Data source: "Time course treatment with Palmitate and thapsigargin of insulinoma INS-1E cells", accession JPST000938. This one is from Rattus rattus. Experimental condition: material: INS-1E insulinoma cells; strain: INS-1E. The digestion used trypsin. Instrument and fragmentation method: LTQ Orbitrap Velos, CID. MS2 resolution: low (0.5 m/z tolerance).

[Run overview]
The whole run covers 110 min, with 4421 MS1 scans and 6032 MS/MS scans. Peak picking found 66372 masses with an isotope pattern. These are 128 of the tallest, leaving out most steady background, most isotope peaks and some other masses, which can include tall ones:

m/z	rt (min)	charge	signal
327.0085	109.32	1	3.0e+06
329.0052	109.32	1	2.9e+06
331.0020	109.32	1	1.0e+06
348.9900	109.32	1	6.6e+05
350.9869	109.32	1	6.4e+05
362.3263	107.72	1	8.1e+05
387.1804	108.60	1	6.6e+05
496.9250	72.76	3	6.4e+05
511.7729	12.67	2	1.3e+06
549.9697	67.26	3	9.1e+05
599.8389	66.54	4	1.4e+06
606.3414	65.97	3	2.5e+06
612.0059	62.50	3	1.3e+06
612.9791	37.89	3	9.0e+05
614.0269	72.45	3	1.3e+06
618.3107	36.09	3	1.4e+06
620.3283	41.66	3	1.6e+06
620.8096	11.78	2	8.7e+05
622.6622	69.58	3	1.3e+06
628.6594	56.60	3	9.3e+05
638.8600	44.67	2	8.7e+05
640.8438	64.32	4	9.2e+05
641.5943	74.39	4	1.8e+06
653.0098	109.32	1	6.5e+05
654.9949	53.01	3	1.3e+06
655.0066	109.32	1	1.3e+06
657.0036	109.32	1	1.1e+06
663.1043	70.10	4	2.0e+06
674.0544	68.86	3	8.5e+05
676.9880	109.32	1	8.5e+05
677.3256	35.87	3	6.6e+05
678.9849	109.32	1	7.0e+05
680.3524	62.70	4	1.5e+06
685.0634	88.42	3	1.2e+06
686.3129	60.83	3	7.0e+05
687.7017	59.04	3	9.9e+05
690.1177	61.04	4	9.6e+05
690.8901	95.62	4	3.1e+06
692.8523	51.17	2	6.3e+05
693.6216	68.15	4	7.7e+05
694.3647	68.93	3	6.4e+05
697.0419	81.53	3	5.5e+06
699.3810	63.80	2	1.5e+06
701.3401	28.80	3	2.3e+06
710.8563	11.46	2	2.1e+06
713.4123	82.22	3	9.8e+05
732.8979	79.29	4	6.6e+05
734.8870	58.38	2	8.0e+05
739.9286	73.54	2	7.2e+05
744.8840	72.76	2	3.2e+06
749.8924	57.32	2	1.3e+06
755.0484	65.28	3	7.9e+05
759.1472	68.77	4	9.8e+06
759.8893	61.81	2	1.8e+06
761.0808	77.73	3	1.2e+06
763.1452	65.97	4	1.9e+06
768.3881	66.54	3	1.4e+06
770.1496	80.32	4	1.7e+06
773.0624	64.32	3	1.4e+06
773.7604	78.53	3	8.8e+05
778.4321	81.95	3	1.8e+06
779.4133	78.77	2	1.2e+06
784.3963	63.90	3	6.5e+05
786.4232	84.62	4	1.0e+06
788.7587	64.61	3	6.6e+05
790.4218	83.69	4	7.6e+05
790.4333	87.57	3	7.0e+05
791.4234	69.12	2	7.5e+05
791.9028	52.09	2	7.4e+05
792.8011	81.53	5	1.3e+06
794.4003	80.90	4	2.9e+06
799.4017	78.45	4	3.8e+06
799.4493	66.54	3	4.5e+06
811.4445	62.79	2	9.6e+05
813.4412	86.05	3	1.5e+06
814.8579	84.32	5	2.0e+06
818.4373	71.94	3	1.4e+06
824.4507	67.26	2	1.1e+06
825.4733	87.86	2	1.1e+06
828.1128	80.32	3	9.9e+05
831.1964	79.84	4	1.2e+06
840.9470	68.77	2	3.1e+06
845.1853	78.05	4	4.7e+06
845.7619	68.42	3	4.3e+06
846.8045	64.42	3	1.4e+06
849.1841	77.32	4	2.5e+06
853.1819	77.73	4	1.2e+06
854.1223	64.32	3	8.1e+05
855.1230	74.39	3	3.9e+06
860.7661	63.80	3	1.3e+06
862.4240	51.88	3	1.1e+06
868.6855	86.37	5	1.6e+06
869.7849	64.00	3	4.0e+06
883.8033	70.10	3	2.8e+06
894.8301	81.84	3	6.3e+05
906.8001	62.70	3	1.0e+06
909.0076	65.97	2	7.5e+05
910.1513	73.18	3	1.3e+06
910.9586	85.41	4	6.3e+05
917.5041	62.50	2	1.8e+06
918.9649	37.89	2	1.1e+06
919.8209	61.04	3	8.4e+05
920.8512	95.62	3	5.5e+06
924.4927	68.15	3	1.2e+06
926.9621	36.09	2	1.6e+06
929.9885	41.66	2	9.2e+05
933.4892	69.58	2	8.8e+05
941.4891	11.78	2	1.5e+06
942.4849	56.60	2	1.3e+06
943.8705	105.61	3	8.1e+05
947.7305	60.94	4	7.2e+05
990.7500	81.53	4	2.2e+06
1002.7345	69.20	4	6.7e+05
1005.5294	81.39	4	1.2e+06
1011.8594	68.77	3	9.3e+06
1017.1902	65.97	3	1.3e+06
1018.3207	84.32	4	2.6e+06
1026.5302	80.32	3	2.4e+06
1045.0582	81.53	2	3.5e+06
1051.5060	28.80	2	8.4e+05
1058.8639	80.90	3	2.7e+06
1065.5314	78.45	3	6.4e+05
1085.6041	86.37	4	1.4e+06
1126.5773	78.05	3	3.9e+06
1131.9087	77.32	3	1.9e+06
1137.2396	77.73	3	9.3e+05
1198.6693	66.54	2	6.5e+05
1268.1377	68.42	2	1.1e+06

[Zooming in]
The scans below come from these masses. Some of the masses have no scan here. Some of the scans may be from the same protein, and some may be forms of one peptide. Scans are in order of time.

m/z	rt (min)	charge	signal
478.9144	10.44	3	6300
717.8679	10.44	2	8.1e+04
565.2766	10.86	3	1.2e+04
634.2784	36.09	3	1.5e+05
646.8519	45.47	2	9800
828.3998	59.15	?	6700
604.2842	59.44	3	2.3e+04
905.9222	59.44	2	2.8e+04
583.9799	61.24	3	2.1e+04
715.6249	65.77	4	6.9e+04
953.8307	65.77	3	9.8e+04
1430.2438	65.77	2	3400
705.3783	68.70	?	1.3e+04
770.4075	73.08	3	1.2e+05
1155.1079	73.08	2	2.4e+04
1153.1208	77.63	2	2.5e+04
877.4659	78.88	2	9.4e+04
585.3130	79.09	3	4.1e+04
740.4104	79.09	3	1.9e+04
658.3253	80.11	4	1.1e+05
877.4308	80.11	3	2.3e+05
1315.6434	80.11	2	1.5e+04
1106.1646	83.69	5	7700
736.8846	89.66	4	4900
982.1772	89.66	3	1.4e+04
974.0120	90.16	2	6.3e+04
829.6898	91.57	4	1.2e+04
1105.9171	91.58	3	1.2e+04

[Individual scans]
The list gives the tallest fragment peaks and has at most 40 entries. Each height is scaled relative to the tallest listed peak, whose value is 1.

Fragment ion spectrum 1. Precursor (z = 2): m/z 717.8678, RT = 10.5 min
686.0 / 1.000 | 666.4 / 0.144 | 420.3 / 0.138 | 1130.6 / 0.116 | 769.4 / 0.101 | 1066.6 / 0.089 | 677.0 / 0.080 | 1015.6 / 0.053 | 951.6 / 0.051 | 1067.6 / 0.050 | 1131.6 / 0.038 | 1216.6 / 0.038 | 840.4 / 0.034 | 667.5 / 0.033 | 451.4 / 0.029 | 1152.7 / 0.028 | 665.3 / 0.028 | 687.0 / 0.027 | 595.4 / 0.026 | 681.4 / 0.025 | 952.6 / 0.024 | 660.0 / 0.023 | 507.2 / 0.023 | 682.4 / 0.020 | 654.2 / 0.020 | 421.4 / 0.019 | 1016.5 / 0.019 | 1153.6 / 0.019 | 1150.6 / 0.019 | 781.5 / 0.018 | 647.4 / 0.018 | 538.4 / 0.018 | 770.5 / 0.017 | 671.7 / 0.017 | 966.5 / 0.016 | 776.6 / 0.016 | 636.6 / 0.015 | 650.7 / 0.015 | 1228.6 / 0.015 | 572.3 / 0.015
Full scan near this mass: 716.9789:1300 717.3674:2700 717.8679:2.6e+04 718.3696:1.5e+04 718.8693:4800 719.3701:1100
Marked peaks: {"451.4": "y1", "538.4": "y2", "595.4": "y3", "666.4": "y4", "1015.6": "y7", "420.3": "b1", "507.2": "b2", "654.2": "b3", "769.4": "b4", "840.4": "b5", "421.4": "b1 M+1", "667.5": "y4 M+1", "770.5": "b4 M+1", "1016.5": "y7 M+1"}
Sequences that fit:
1) [iTRAQ8plex]-DSM[Oxidation]DAGSK[iTRAQ8plex]: 0.99
Protein: Protein FAM136A (Fam136a, B0BN94, Rattus norvegicus)

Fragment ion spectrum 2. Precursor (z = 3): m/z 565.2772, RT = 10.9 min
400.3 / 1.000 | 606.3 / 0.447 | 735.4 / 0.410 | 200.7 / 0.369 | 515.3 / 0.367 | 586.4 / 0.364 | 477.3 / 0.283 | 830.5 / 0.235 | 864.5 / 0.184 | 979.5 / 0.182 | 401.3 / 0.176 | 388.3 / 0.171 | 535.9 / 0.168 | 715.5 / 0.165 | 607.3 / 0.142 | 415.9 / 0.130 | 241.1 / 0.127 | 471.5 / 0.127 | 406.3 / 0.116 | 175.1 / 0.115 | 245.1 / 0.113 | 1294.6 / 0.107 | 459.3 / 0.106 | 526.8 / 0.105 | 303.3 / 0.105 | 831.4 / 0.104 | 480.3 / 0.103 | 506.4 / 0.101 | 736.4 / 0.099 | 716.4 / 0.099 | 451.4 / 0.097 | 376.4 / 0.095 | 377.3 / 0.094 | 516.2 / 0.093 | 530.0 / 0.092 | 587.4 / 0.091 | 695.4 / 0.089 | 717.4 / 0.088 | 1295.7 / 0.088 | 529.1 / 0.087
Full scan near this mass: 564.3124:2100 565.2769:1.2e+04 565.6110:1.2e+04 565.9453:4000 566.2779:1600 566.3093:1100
Marked peaks: {"175.1": "y1", "245.1": "y4++", "586.4": "y5", "864.5": "y7", "477.3": "b2", "459.3": "b2-H2O", "406.3": "b6-H2O++", "715.5": "b11-H2O++ or b5-NH3", "587.4": "y5 M+1"}
Sequences that fit:
1) [iTRAQ8plex]-DGAPSPM[Oxidation]MPNEAR at M+1: 0.15
2) [iTRAQ8plex]-QQC[Carbamidomethyl]QEEQQRR: 0.10
Protein: DNA-directed RNA polymerase subunit beta (Polr2b, A6JCV0, Rattus norvegicus), if the peptide is right

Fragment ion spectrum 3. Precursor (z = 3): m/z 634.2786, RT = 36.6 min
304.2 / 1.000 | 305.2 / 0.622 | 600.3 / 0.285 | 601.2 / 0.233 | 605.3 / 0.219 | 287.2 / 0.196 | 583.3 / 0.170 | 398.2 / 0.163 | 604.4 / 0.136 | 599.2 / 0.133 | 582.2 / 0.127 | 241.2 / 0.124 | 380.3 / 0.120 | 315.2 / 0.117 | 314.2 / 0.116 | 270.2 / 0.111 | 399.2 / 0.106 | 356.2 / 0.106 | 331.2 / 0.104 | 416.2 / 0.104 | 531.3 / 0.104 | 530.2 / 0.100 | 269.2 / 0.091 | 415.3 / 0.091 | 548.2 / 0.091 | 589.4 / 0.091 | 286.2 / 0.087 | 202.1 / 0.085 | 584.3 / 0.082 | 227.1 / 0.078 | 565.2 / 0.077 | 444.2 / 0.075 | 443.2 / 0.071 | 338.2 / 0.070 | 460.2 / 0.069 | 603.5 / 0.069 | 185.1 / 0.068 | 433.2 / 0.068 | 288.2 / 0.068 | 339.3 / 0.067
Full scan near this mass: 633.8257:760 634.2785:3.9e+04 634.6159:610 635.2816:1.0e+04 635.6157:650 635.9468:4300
Marked peaks: no ion series assigned
Sequences that fit: unknown

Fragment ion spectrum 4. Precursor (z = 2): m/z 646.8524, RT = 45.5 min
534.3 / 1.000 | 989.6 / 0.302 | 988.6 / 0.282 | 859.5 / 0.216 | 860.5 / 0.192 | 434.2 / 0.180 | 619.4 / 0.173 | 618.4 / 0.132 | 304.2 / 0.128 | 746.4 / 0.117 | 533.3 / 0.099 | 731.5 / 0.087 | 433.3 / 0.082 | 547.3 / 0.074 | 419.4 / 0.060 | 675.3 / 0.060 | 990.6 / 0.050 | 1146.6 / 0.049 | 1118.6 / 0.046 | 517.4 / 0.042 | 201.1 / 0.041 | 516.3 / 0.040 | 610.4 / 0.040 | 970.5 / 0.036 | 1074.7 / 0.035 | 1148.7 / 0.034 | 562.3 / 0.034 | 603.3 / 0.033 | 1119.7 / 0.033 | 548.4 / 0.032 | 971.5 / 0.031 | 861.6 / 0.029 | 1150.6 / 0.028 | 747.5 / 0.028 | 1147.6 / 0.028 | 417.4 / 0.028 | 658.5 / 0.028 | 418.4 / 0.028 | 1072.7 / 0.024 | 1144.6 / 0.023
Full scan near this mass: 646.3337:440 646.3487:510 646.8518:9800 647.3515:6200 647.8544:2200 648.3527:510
Marked peaks: {"304.2": "y2", "433.3": "y3", "562.3": "y4", "675.3": "y5", "746.4": "y6", "859.5": "y7", "434.2": "b1", "547.3": "b2", "618.4": "b3", "731.5": "b4", "860.5": "b5", "989.6": "b6", "1118.6": "b7", "548.4": "b2 M+1", "747.5": "y6 M+1", "861.6": "b5 M+1", "990.6": "b6 M+1", "1119.7": "b7 M+1"}
Sequences that fit:
1) [iTRAQ8plex]-ELALEEER: 0.99
Protein: Beclin-1 (Becn1, Q91XJ1, Rattus norvegicus)

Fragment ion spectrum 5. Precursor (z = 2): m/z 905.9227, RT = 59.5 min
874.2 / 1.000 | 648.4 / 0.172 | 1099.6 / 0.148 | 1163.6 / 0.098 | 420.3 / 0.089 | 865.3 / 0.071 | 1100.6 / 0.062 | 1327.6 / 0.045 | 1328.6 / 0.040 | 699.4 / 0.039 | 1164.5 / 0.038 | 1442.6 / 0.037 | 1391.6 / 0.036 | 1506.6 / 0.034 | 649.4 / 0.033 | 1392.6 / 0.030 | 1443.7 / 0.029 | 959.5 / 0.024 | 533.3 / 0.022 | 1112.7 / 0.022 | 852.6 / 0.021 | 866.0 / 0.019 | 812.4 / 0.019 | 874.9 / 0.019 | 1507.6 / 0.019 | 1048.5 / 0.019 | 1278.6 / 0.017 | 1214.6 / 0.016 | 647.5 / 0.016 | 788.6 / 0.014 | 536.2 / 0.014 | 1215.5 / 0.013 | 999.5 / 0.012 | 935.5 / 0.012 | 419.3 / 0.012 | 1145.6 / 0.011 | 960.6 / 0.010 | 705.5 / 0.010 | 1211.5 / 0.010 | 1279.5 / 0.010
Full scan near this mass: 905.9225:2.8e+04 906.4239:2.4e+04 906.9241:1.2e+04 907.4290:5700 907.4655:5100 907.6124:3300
Marked peaks: {"699.4": "y5", "959.5": "y7", "1163.6": "y9", "1391.6": "y11", "420.3": "b1", "533.3": "b2", "648.4": "b3", "852.6": "b5", "1112.7": "b7", "649.4": "b3 M+1", "960.6": "y7 M+1", "1164.5": "y9 M+1", "1392.6": "y11 M+1"}
Sequences that fit:
1) [iTRAQ8plex]-DLDGM[Oxidation]FIYNC[Carbamidomethyl]SR: 0.99
Protein: MORC family CW-type zinc finger 2 (Morc2, A0A0G2JWF7, Rattus norvegicus)

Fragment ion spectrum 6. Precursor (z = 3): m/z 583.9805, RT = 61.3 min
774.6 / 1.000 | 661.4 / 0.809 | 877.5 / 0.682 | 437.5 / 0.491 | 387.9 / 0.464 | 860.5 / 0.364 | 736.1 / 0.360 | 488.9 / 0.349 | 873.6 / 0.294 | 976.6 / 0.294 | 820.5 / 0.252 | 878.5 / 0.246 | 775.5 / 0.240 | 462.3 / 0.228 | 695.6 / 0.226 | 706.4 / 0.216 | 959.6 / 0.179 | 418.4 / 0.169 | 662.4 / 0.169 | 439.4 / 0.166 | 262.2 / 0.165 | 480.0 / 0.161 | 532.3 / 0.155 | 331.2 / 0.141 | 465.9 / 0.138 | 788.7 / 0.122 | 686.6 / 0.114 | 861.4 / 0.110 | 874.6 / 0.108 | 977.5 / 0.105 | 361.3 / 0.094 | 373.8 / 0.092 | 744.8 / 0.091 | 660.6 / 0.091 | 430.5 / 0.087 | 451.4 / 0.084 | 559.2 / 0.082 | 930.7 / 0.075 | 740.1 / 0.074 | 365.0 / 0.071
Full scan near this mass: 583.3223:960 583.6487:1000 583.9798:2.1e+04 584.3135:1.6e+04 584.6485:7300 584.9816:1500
Marked peaks: {"262.2": "y2", "361.3": "y3", "462.3": "y4", "706.4": "y6", "820.5": "y7", "877.5": "y8", "439.4": "y8++", "976.6": "y9", "488.9": "y9++", "418.4": "b1", "532.3": "b2", "661.4": "b3", "774.6": "b4", "387.9": "b4++", "873.6": "b5", "437.5": "b5++", "930.7": "b6", "465.9": "b6++", "695.6": "b10++", "744.8": "b11++", "788.7": "b12++", "686.6": "b10-H2O++", "736.1": "b11-H2O++", "662.4": "b3 M+1", "775.5": "b4 M+1", "874.6": "b5 M+1", "878.5": "y8 M+1", "977.5": "y9 M+1"}
Sequences that fit:
1) [iTRAQ8plex]-LNEIVGNEDTVSR: 0.99
Protein: Replication factor C subunit 2 (Rfc2, Q641W4, Rattus norvegicus)

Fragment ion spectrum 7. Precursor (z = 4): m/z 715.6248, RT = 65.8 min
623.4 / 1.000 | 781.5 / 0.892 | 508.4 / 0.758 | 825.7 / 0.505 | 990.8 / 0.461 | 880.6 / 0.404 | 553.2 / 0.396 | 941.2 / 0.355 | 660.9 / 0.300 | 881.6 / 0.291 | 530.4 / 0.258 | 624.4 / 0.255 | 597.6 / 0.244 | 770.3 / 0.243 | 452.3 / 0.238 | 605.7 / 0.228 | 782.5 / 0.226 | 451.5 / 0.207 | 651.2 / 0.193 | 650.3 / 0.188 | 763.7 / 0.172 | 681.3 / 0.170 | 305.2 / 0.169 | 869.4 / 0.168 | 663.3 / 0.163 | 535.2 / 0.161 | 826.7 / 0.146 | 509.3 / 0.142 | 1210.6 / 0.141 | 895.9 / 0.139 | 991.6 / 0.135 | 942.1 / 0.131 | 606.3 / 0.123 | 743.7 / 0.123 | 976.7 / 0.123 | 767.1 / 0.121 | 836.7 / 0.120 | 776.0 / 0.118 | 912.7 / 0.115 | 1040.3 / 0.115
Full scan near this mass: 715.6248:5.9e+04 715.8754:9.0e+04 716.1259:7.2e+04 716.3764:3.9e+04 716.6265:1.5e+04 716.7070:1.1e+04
Marked peaks: {"451.5": "y1", "508.4": "y2", "623.4": "y3", "781.5": "y5", "880.6": "y6", "825.7": "y14++", "305.2": "b2", "452.3": "b3", "553.2": "b4", "681.3": "b5", "1210.6": "b7", "776.0": "b11++", "912.7": "b13++", "941.2": "b14++", "990.8": "b15++", "1040.3": "b16++", "535.2": "b4-H2O", "663.3": "b5-H2O", "767.1": "b11-H2O++", "509.3": "y2 M+1", "624.4": "y3 M+1", "782.5": "y5 M+1", "881.6": "y6 M+1"}
Sequences that fit:
1) [Acetyl]-M[Oxidation]DFTQPK[iTRAQ8plex]PATALC[Carbamidomethyl]GVVSADGK[iTRAQ8plex]: 0.99
Protein: Sister chromatid cohesion protein PDS5 homolog A (Pds5a, A4L9P7, Rattus norvegicus)

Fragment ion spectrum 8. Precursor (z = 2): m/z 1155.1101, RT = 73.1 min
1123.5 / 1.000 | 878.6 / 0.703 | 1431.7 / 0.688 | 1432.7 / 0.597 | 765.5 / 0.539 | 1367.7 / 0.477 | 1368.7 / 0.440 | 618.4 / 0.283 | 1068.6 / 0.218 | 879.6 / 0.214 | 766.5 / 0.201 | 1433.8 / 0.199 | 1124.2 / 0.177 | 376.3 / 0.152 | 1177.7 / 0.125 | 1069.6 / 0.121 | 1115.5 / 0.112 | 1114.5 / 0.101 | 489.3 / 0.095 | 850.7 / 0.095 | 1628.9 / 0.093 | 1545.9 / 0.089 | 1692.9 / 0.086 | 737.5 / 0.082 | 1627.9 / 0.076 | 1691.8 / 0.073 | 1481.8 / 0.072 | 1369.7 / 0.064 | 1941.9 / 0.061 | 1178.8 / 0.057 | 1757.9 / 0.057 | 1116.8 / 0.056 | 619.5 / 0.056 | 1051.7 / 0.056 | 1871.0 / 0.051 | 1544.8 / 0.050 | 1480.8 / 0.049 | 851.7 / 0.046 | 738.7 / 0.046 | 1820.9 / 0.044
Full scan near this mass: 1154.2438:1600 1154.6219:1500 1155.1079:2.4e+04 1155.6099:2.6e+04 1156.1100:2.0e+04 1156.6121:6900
Marked peaks: {"1431.7": "y12", "1544.8": "y13", "1691.8": "y14", "1820.9": "y15", "376.3": "b1", "489.3": "b2", "618.4": "b3", "765.5": "b4", "878.6": "b5", "1177.7": "b8", "1627.9": "b12-H2O", "1628.9": "b12-NH3", "1871.0": "b14-H2O", "737.5": "a4", "850.7": "a5", "619.5": "b3 M+1", "766.5": "b4 M+1", "879.6": "b5 M+1", "1178.8": "b8 M+1", "1432.7": "y12 M+1", "1692.9": "y14 M+1"}
Sequences that fit:
1) [iTRAQ8plex]-ALEFIPSDQQVINEM[Oxidation]VR: 0.90
Protein: Pumilio homolog 1 (Pum1, A6ISP6, Rattus norvegicus)

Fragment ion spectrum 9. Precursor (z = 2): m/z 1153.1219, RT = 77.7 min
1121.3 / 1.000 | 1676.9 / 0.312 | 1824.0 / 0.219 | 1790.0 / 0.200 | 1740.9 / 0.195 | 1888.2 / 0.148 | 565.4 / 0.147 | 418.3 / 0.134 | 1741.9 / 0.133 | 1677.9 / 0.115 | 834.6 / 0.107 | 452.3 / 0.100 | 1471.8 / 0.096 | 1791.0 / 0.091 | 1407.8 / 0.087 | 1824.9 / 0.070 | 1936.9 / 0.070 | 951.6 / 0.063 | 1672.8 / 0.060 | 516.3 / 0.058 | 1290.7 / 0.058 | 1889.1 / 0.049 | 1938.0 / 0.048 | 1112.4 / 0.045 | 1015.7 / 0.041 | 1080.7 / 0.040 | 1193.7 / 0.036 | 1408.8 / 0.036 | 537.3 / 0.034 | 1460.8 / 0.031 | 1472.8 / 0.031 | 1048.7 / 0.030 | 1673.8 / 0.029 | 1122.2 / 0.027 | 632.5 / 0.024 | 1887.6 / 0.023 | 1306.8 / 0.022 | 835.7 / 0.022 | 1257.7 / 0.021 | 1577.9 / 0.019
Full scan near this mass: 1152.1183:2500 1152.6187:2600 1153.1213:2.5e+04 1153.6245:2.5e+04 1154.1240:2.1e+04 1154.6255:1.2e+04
Marked peaks: {"516.3": "y4", "1015.7": "y9", "1257.7": "y11", "1471.8": "y13", "1740.9": "y16", "418.3": "b1", "565.4": "b2", "834.6": "b5", "1048.7": "b7", "1290.7": "b9", "1577.9": "b12", "1676.9": "b13", "1790.0": "b14", "537.3": "a2", "835.7": "b5 M+1", "1472.8": "y13 M+1", "1677.9": "b13 M+1", "1741.9": "y16 M+1", "1791.0": "b14 M+1"}
Sequences that fit:
1) [iTRAQ8plex]-IFPGDTILETGEVIPPM[Oxidation]R: 0.90
Protein: NADH dehydrogenase [ubiquinone] 1 beta subcomplex subunit 6 (Ndufb6, A6IIR1, Rattus norvegicus)

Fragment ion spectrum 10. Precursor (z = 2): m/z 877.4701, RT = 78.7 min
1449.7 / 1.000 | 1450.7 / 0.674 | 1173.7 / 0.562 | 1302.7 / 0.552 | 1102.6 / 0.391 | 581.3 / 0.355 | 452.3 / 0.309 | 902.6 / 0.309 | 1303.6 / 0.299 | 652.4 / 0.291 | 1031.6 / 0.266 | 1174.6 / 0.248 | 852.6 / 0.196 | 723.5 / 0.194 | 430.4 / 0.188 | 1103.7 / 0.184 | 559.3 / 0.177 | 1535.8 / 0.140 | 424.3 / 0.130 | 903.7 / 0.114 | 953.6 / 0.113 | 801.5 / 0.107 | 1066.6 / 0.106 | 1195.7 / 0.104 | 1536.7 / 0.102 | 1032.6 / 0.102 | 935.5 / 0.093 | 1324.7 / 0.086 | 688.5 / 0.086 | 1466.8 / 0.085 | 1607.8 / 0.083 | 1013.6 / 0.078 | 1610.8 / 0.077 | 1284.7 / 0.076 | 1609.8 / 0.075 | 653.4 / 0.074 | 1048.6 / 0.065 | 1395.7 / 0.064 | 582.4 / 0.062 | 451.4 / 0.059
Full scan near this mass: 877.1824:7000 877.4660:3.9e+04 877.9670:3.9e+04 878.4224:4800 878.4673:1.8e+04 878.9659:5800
Marked peaks: {"430.4": "y4", "559.3": "y5", "688.5": "y6", "801.5": "y7", "902.6": "y8", "1031.6": "y9", "1102.6": "y10", "1173.7": "y11", "1302.7": "y12", "452.3": "b1", "581.3": "b2", "652.4": "b3", "723.5": "b4", "852.6": "b5", "953.6": "b6", "1066.6": "b7", "1195.7": "b8", "1324.7": "b9", "1395.7": "b10", "1466.8": "b11", "1013.6": "y9-H2O", "1284.7": "y12-H2O", "935.5": "b6-H2O", "1048.6": "b7-H2O", "424.3": "a1", "582.4": "b2 M+1", "653.4": "b3 M+1", "903.7": "y8 M+1", "1032.6": "y9 M+1", "1103.7": "y10 M+1", "1174.6": "y11 M+1", "1303.6": "y12 M+1"}
Sequences that fit:
1) [iTRAQ8plex]-FEAAETLEEAALR: 0.99
Protein: Kinesin light chain 1 (Klc1, P37285, Rattus norvegicus)

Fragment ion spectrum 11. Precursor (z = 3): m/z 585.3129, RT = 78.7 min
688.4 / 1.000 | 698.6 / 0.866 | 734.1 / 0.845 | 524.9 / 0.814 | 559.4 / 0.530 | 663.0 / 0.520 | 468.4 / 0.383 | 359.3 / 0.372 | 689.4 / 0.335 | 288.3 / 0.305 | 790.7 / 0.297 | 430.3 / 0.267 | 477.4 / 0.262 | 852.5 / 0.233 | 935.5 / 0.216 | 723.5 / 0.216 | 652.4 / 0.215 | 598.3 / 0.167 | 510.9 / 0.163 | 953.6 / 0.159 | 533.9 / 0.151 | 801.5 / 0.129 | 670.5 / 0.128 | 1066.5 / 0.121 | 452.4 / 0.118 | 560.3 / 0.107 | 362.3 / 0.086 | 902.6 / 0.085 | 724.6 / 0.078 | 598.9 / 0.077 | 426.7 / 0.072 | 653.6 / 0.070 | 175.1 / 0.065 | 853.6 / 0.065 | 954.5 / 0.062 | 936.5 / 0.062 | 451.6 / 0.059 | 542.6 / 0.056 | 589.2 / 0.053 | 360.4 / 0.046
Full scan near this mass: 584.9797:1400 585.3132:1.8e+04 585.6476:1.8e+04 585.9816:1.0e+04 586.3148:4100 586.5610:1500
Same neutral mass as scan 10, at another charge and at about the same time. The peaks in common include that scan's b5, b6, b7, y4, y5, y6, y7 and y8.
Marked peaks: {"175.1": "y1", "288.3": "y2", "359.3": "y3", "430.3": "y4", "559.4": "y5", "688.4": "y6", "801.5": "y7", "902.6": "y8", "451.6": "y8++", "452.4": "b1", "652.4": "b3", "723.5": "b4", "362.3": "b4++", "852.5": "b5", "426.7": "b5++", "953.6": "b6", "477.4": "b6++", "1066.5": "b7", "533.9": "b7++", "598.3": "b8++", "663.0": "b9++", "698.6": "b10++", "734.1": "b11++", "790.7": "b12++", "670.5": "y6-H2O", "935.5": "b6-H2O", "468.4": "b6-H2O++", "524.9": "b7-H2O++", "589.2": "b8-H2O++", "360.4": "y3 M+1", "560.3": "y5 M+1", "689.4": "y6 M+1", "724.6": "b4 M+1", "853.6": "b5 M+1", "936.5": "b6-H2O M+1", "954.5": "b6 M+1"}
Sequences that fit:
1) [iTRAQ8plex]-FEAAETLEEAALR: 0.99
Protein: Kinesin light chain 1 (Klc1, P37285, Rattus norvegicus)

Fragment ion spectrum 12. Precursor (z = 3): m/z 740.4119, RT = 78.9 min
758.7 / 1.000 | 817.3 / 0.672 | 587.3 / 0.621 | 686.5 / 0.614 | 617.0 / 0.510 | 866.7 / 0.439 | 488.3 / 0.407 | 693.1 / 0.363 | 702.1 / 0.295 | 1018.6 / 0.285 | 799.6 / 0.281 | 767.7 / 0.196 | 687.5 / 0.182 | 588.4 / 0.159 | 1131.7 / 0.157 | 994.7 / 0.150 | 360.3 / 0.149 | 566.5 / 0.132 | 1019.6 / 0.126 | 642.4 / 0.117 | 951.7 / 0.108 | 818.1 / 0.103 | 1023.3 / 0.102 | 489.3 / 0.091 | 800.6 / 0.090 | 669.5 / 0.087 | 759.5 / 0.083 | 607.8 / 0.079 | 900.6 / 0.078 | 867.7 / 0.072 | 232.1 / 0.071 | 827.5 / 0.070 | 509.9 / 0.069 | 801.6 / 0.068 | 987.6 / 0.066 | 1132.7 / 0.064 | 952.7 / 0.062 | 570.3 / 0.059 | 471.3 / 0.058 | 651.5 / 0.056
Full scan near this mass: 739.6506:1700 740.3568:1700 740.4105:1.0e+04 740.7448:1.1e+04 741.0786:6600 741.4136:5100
Marked peaks: {"232.1": "y2", "360.3": "y3", "488.3": "y4", "587.3": "y5", "686.5": "y6", "799.6": "y7", "900.6": "y8", "987.6": "y9", "1018.6": "b7", "509.9": "b7++", "1131.7": "b8", "566.5": "b8++", "617.0": "b9++", "767.7": "b12++", "817.3": "b13++", "866.7": "b14++", "994.7": "b16++", "1023.3": "b17++", "471.3": "y4-NH3", "570.3": "y5-NH3", "669.5": "y6-NH3", "607.8": "b9-H2O++", "651.5": "b10-H2O++", "702.1": "b11-H2O++", "758.7": "b12-H2O++", "489.3": "y4 M+1", "588.4": "y5 M+1", "687.5": "y6 M+1", "800.6": "y7 M+1", "1019.6": "b7 M+1", "1132.7": "b8 M+1"}
Sequences that fit:
1) [iTRAQ8plex]-LGELDGEITSTLVVQQGR: 0.99
Protein: ADAM metallopeptidase domain 22 (Adam22, A0A8I5Y6E8, Rattus norvegicus)

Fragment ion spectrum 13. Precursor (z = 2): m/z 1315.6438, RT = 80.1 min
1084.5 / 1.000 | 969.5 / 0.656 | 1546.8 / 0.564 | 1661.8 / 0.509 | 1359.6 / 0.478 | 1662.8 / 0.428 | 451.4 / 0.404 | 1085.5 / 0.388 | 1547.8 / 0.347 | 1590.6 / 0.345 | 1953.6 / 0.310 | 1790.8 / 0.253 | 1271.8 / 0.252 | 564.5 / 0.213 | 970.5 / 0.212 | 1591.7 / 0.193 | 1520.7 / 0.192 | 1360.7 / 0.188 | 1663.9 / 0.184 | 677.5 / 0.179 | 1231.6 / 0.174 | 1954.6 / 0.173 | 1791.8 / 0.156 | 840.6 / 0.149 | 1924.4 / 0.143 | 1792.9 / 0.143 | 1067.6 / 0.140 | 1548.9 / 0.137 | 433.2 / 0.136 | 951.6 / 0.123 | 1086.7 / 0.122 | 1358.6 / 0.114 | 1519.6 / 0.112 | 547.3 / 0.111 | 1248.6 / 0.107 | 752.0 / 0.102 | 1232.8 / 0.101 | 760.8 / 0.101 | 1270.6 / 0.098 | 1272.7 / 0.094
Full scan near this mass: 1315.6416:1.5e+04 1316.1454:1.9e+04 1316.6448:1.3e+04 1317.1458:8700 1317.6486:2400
Marked peaks: {"451.4": "y1", "564.5": "y2", "677.5": "y3", "840.6": "y4", "1271.8": "y8", "1546.8": "y10", "433.2": "b1", "547.3": "b2", "969.5": "b5", "1084.5": "b6", "1231.6": "b7", "1359.6": "b8", "1519.6": "b9", "1590.6": "b10", "1790.8": "b12", "1067.6": "b6-NH3", "951.6": "y5-H2O or b5-H2O", "1661.8": "b11 or y11", "970.5": "b5 M+1", "1085.5": "b6 M+1", "1232.8": "b7 M+1", "1272.7": "y8 M+1", "1360.7": "b8 M+1", "1547.8": "y10 M+1", "1591.7": "b10 M+1", "1791.8": "b12 M+1"}
Sequences that fit:
1) [iTRAQ8plex]-QNC[Carbamidomethyl]FDDFQC[Carbamidomethyl]AAEYLIK[iTRAQ8plex]: 0.99
Protein: Prolyl endopeptidase (Prep, O70196, Rattus norvegicus)

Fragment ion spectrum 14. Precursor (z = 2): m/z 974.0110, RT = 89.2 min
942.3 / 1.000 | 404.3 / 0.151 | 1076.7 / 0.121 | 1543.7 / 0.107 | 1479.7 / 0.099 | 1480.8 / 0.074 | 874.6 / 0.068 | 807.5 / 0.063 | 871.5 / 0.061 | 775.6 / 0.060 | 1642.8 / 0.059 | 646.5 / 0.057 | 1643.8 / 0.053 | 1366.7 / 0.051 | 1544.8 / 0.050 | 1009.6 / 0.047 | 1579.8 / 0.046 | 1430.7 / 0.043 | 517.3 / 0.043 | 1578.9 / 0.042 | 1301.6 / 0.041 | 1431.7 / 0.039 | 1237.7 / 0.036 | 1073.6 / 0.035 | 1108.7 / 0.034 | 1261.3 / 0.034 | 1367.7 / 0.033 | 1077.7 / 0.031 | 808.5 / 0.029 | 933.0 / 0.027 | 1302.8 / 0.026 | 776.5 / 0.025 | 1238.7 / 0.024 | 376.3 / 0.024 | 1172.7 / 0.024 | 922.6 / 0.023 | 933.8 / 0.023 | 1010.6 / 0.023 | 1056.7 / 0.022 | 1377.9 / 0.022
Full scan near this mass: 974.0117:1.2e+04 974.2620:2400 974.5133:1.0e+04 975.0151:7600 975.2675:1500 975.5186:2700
Marked peaks: {"871.5": "y7", "1073.6": "y9", "1172.7": "y10", "1301.6": "y11", "1430.7": "y12", "1543.7": "y13", "404.3": "b1", "517.3": "b2", "646.5": "b3", "775.6": "b4", "874.6": "b5", "1076.7": "b7", "376.3": "a1", "776.5": "b4 M+1", "1077.7": "b7 M+1", "1302.8": "y11 M+1", "1431.7": "y12 M+1", "1544.8": "y13 M+1"}
Sequences that fit:
1) [iTRAQ8plex]-VIEEVSDM[Oxidation]FAFIAR: 0.90
Protein: Prolyl endopeptidase (Prep, O70196, Rattus norvegicus)

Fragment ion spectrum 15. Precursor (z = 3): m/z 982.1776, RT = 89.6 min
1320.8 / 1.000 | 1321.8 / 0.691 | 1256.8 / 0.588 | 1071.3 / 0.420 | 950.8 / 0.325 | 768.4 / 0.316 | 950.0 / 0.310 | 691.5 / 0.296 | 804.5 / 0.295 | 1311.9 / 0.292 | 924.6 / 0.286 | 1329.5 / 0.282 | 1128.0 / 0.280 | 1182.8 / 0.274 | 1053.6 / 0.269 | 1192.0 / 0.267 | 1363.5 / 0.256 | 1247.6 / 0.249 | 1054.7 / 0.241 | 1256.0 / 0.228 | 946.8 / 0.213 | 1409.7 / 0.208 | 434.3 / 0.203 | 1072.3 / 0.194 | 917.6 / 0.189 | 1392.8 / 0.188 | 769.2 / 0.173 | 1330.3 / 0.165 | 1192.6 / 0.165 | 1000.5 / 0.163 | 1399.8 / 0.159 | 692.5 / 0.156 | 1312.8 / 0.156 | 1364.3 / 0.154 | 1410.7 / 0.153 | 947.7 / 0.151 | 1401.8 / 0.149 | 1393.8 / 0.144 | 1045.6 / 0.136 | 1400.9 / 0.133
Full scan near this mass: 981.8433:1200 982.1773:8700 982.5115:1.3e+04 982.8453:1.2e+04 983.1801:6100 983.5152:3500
Marked peaks: {"924.6": "y8", "1053.6": "y9", "1409.7": "y12", "1071.3": "y18++", "1192.0": "y20++", "434.3": "b1", "691.5": "b3", "804.5": "b4", "917.6": "b5", "768.4": "b10++", "946.8": "b13++", "1329.5": "b20++", "1045.6": "b15-H2O++", "1128.0": "y19++ or b16++", "1182.8": "y20-H2O++ or y10", "692.5": "b3 M+1", "1410.7": "y12 M+1"}
Sequences that fit:
1) [iTRAQ8plex]-EEQIITVFRDNLEESFSVSELR: 0.99
Protein: Endoribonuclease LACTB2 (Lactb2, Q561R9, Rattus norvegicus)

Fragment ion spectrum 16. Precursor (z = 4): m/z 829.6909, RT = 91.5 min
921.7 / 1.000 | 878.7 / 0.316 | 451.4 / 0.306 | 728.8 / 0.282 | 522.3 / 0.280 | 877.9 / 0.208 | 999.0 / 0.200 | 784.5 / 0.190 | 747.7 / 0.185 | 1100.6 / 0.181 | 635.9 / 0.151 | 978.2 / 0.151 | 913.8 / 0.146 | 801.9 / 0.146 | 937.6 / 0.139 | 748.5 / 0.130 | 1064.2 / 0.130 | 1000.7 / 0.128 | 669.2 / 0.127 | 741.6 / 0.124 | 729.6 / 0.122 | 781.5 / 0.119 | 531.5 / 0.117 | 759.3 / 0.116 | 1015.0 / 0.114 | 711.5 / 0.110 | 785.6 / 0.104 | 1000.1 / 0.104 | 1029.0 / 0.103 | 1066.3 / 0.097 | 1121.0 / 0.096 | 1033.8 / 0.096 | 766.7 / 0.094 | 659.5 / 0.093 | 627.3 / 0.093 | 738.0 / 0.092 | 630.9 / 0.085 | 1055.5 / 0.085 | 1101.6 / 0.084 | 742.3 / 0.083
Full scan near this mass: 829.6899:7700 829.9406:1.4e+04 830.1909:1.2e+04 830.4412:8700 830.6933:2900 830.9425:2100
Marked peaks: {"451.4": "y1", "522.3": "y2", "784.5": "y4", "921.7": "y13++", "978.2": "y14++", "1029.0": "y15++", "531.5": "b2", "659.5": "b3", "937.6": "b5", "1100.6": "b6", "1064.2": "b15++", "1121.0": "b16++", "785.6": "y4 M+1", "1101.6": "b6 M+1"}
Sequences that fit:
1) [iTRAQ8plex]-IIQDYYC[Carbamidomethyl]TLSPLQVQLYEDFAK[iTRAQ8plex]: 0.99
Protein: B-TFIID TATA-box binding protein associated factor 1 (Btaf1, F1LW16, Rattus norvegicus)

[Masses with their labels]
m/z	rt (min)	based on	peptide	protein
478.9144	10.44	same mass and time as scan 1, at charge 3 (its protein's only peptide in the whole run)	[iTRAQ8plex]-DSM[Oxidation]DAGSK[iTRAQ8plex]	Fam136a (rests on one peptide)
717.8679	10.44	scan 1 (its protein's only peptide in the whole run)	[iTRAQ8plex]-DSM[Oxidation]DAGSK[iTRAQ8plex]	Fam136a (rests on one peptide)
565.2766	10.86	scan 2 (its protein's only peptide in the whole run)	[iTRAQ8plex]-DGAPSPM[Oxidation]MPNEAR at M+1 (only a guess)	Polr2b, if the peptide is right (rests on one peptide)
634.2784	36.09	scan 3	unknown	-
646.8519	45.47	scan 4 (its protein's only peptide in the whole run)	[iTRAQ8plex]-ELALEEER	Becn1 (rests on one peptide)
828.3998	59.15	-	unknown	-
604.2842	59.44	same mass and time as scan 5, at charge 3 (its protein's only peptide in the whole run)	[iTRAQ8plex]-DLDGM[Oxidation]FIYNC[Carbamidomethyl]SR	Morc2 (rests on one peptide)
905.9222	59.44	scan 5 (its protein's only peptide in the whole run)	[iTRAQ8plex]-DLDGM[Oxidation]FIYNC[Carbamidomethyl]SR	Morc2 (rests on one peptide)
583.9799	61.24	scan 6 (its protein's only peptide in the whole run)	[iTRAQ8plex]-LNEIVGNEDTVSR	Rfc2 (rests on one peptide)
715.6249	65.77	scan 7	[Acetyl]-M[Oxidation]DFTQPK[iTRAQ8plex]PATALC[Carbamidomethyl]GVVSADGK[iTRAQ8plex]	Pds5a
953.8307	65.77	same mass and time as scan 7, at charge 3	[Acetyl]-M[Oxidation]DFTQPK[iTRAQ8plex]PATALC[Carbamidomethyl]GVVSADGK[iTRAQ8plex]	Pds5a
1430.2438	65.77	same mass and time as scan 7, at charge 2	[Acetyl]-M[Oxidation]DFTQPK[iTRAQ8plex]PATALC[Carbamidomethyl]GVVSADGK[iTRAQ8plex]	Pds5a
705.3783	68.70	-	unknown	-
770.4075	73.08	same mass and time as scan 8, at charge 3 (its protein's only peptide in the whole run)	[iTRAQ8plex]-ALEFIPSDQQVINEM[Oxidation]VR	Pum1 (rests on one peptide)
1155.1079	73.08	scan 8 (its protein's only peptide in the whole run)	[iTRAQ8plex]-ALEFIPSDQQVINEM[Oxidation]VR	Pum1 (rests on one peptide)
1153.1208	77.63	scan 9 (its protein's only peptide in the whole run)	[iTRAQ8plex]-IFPGDTILETGEVIPPM[Oxidation]R	Ndufb6 (rests on one peptide)
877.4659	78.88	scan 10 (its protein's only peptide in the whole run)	[iTRAQ8plex]-FEAAETLEEAALR	Klc1 (rests on one peptide)
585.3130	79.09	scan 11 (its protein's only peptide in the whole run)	[iTRAQ8plex]-FEAAETLEEAALR	Klc1 (rests on one peptide)
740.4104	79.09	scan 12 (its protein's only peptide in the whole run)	[iTRAQ8plex]-LGELDGEITSTLVVQQGR	Adam22 (rests on one peptide)
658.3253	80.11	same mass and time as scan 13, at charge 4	[iTRAQ8plex]-QNC[Carbamidomethyl]FDDFQC[Carbamidomethyl]AAEYLIK[iTRAQ8plex]	Prep
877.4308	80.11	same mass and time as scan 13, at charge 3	[iTRAQ8plex]-QNC[Carbamidomethyl]FDDFQC[Carbamidomethyl]AAEYLIK[iTRAQ8plex]	Prep
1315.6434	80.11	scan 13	[iTRAQ8plex]-QNC[Carbamidomethyl]FDDFQC[Carbamidomethyl]AAEYLIK[iTRAQ8plex]	Prep
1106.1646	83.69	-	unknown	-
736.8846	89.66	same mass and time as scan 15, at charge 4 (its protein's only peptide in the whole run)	[iTRAQ8plex]-EEQIITVFRDNLEESFSVSELR	Lactb2 (rests on one peptide)
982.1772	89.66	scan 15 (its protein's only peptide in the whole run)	[iTRAQ8plex]-EEQIITVFRDNLEESFSVSELR	Lactb2 (rests on one peptide)
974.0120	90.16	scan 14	[iTRAQ8plex]-VIEEVSDM[Oxidation]FAFIAR	Prep
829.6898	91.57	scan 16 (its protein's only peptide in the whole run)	[iTRAQ8plex]-IIQDYYC[Carbamidomethyl]TLSPLQVQLYEDFAK[iTRAQ8plex]	Btaf1 (rests on one peptide)
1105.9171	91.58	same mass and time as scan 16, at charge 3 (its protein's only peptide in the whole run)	[iTRAQ8plex]-IIQDYYC[Carbamidomethyl]TLSPLQVQLYEDFAK[iTRAQ8plex]	Btaf1 (rests on one peptide)

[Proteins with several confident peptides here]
- Scans 13 and 14: 2 peptides of Prolyl endopeptidase (Prep, O70196, Rattus norvegicus). These scans cover residues 524-539 and 689-702 of its 710 residues.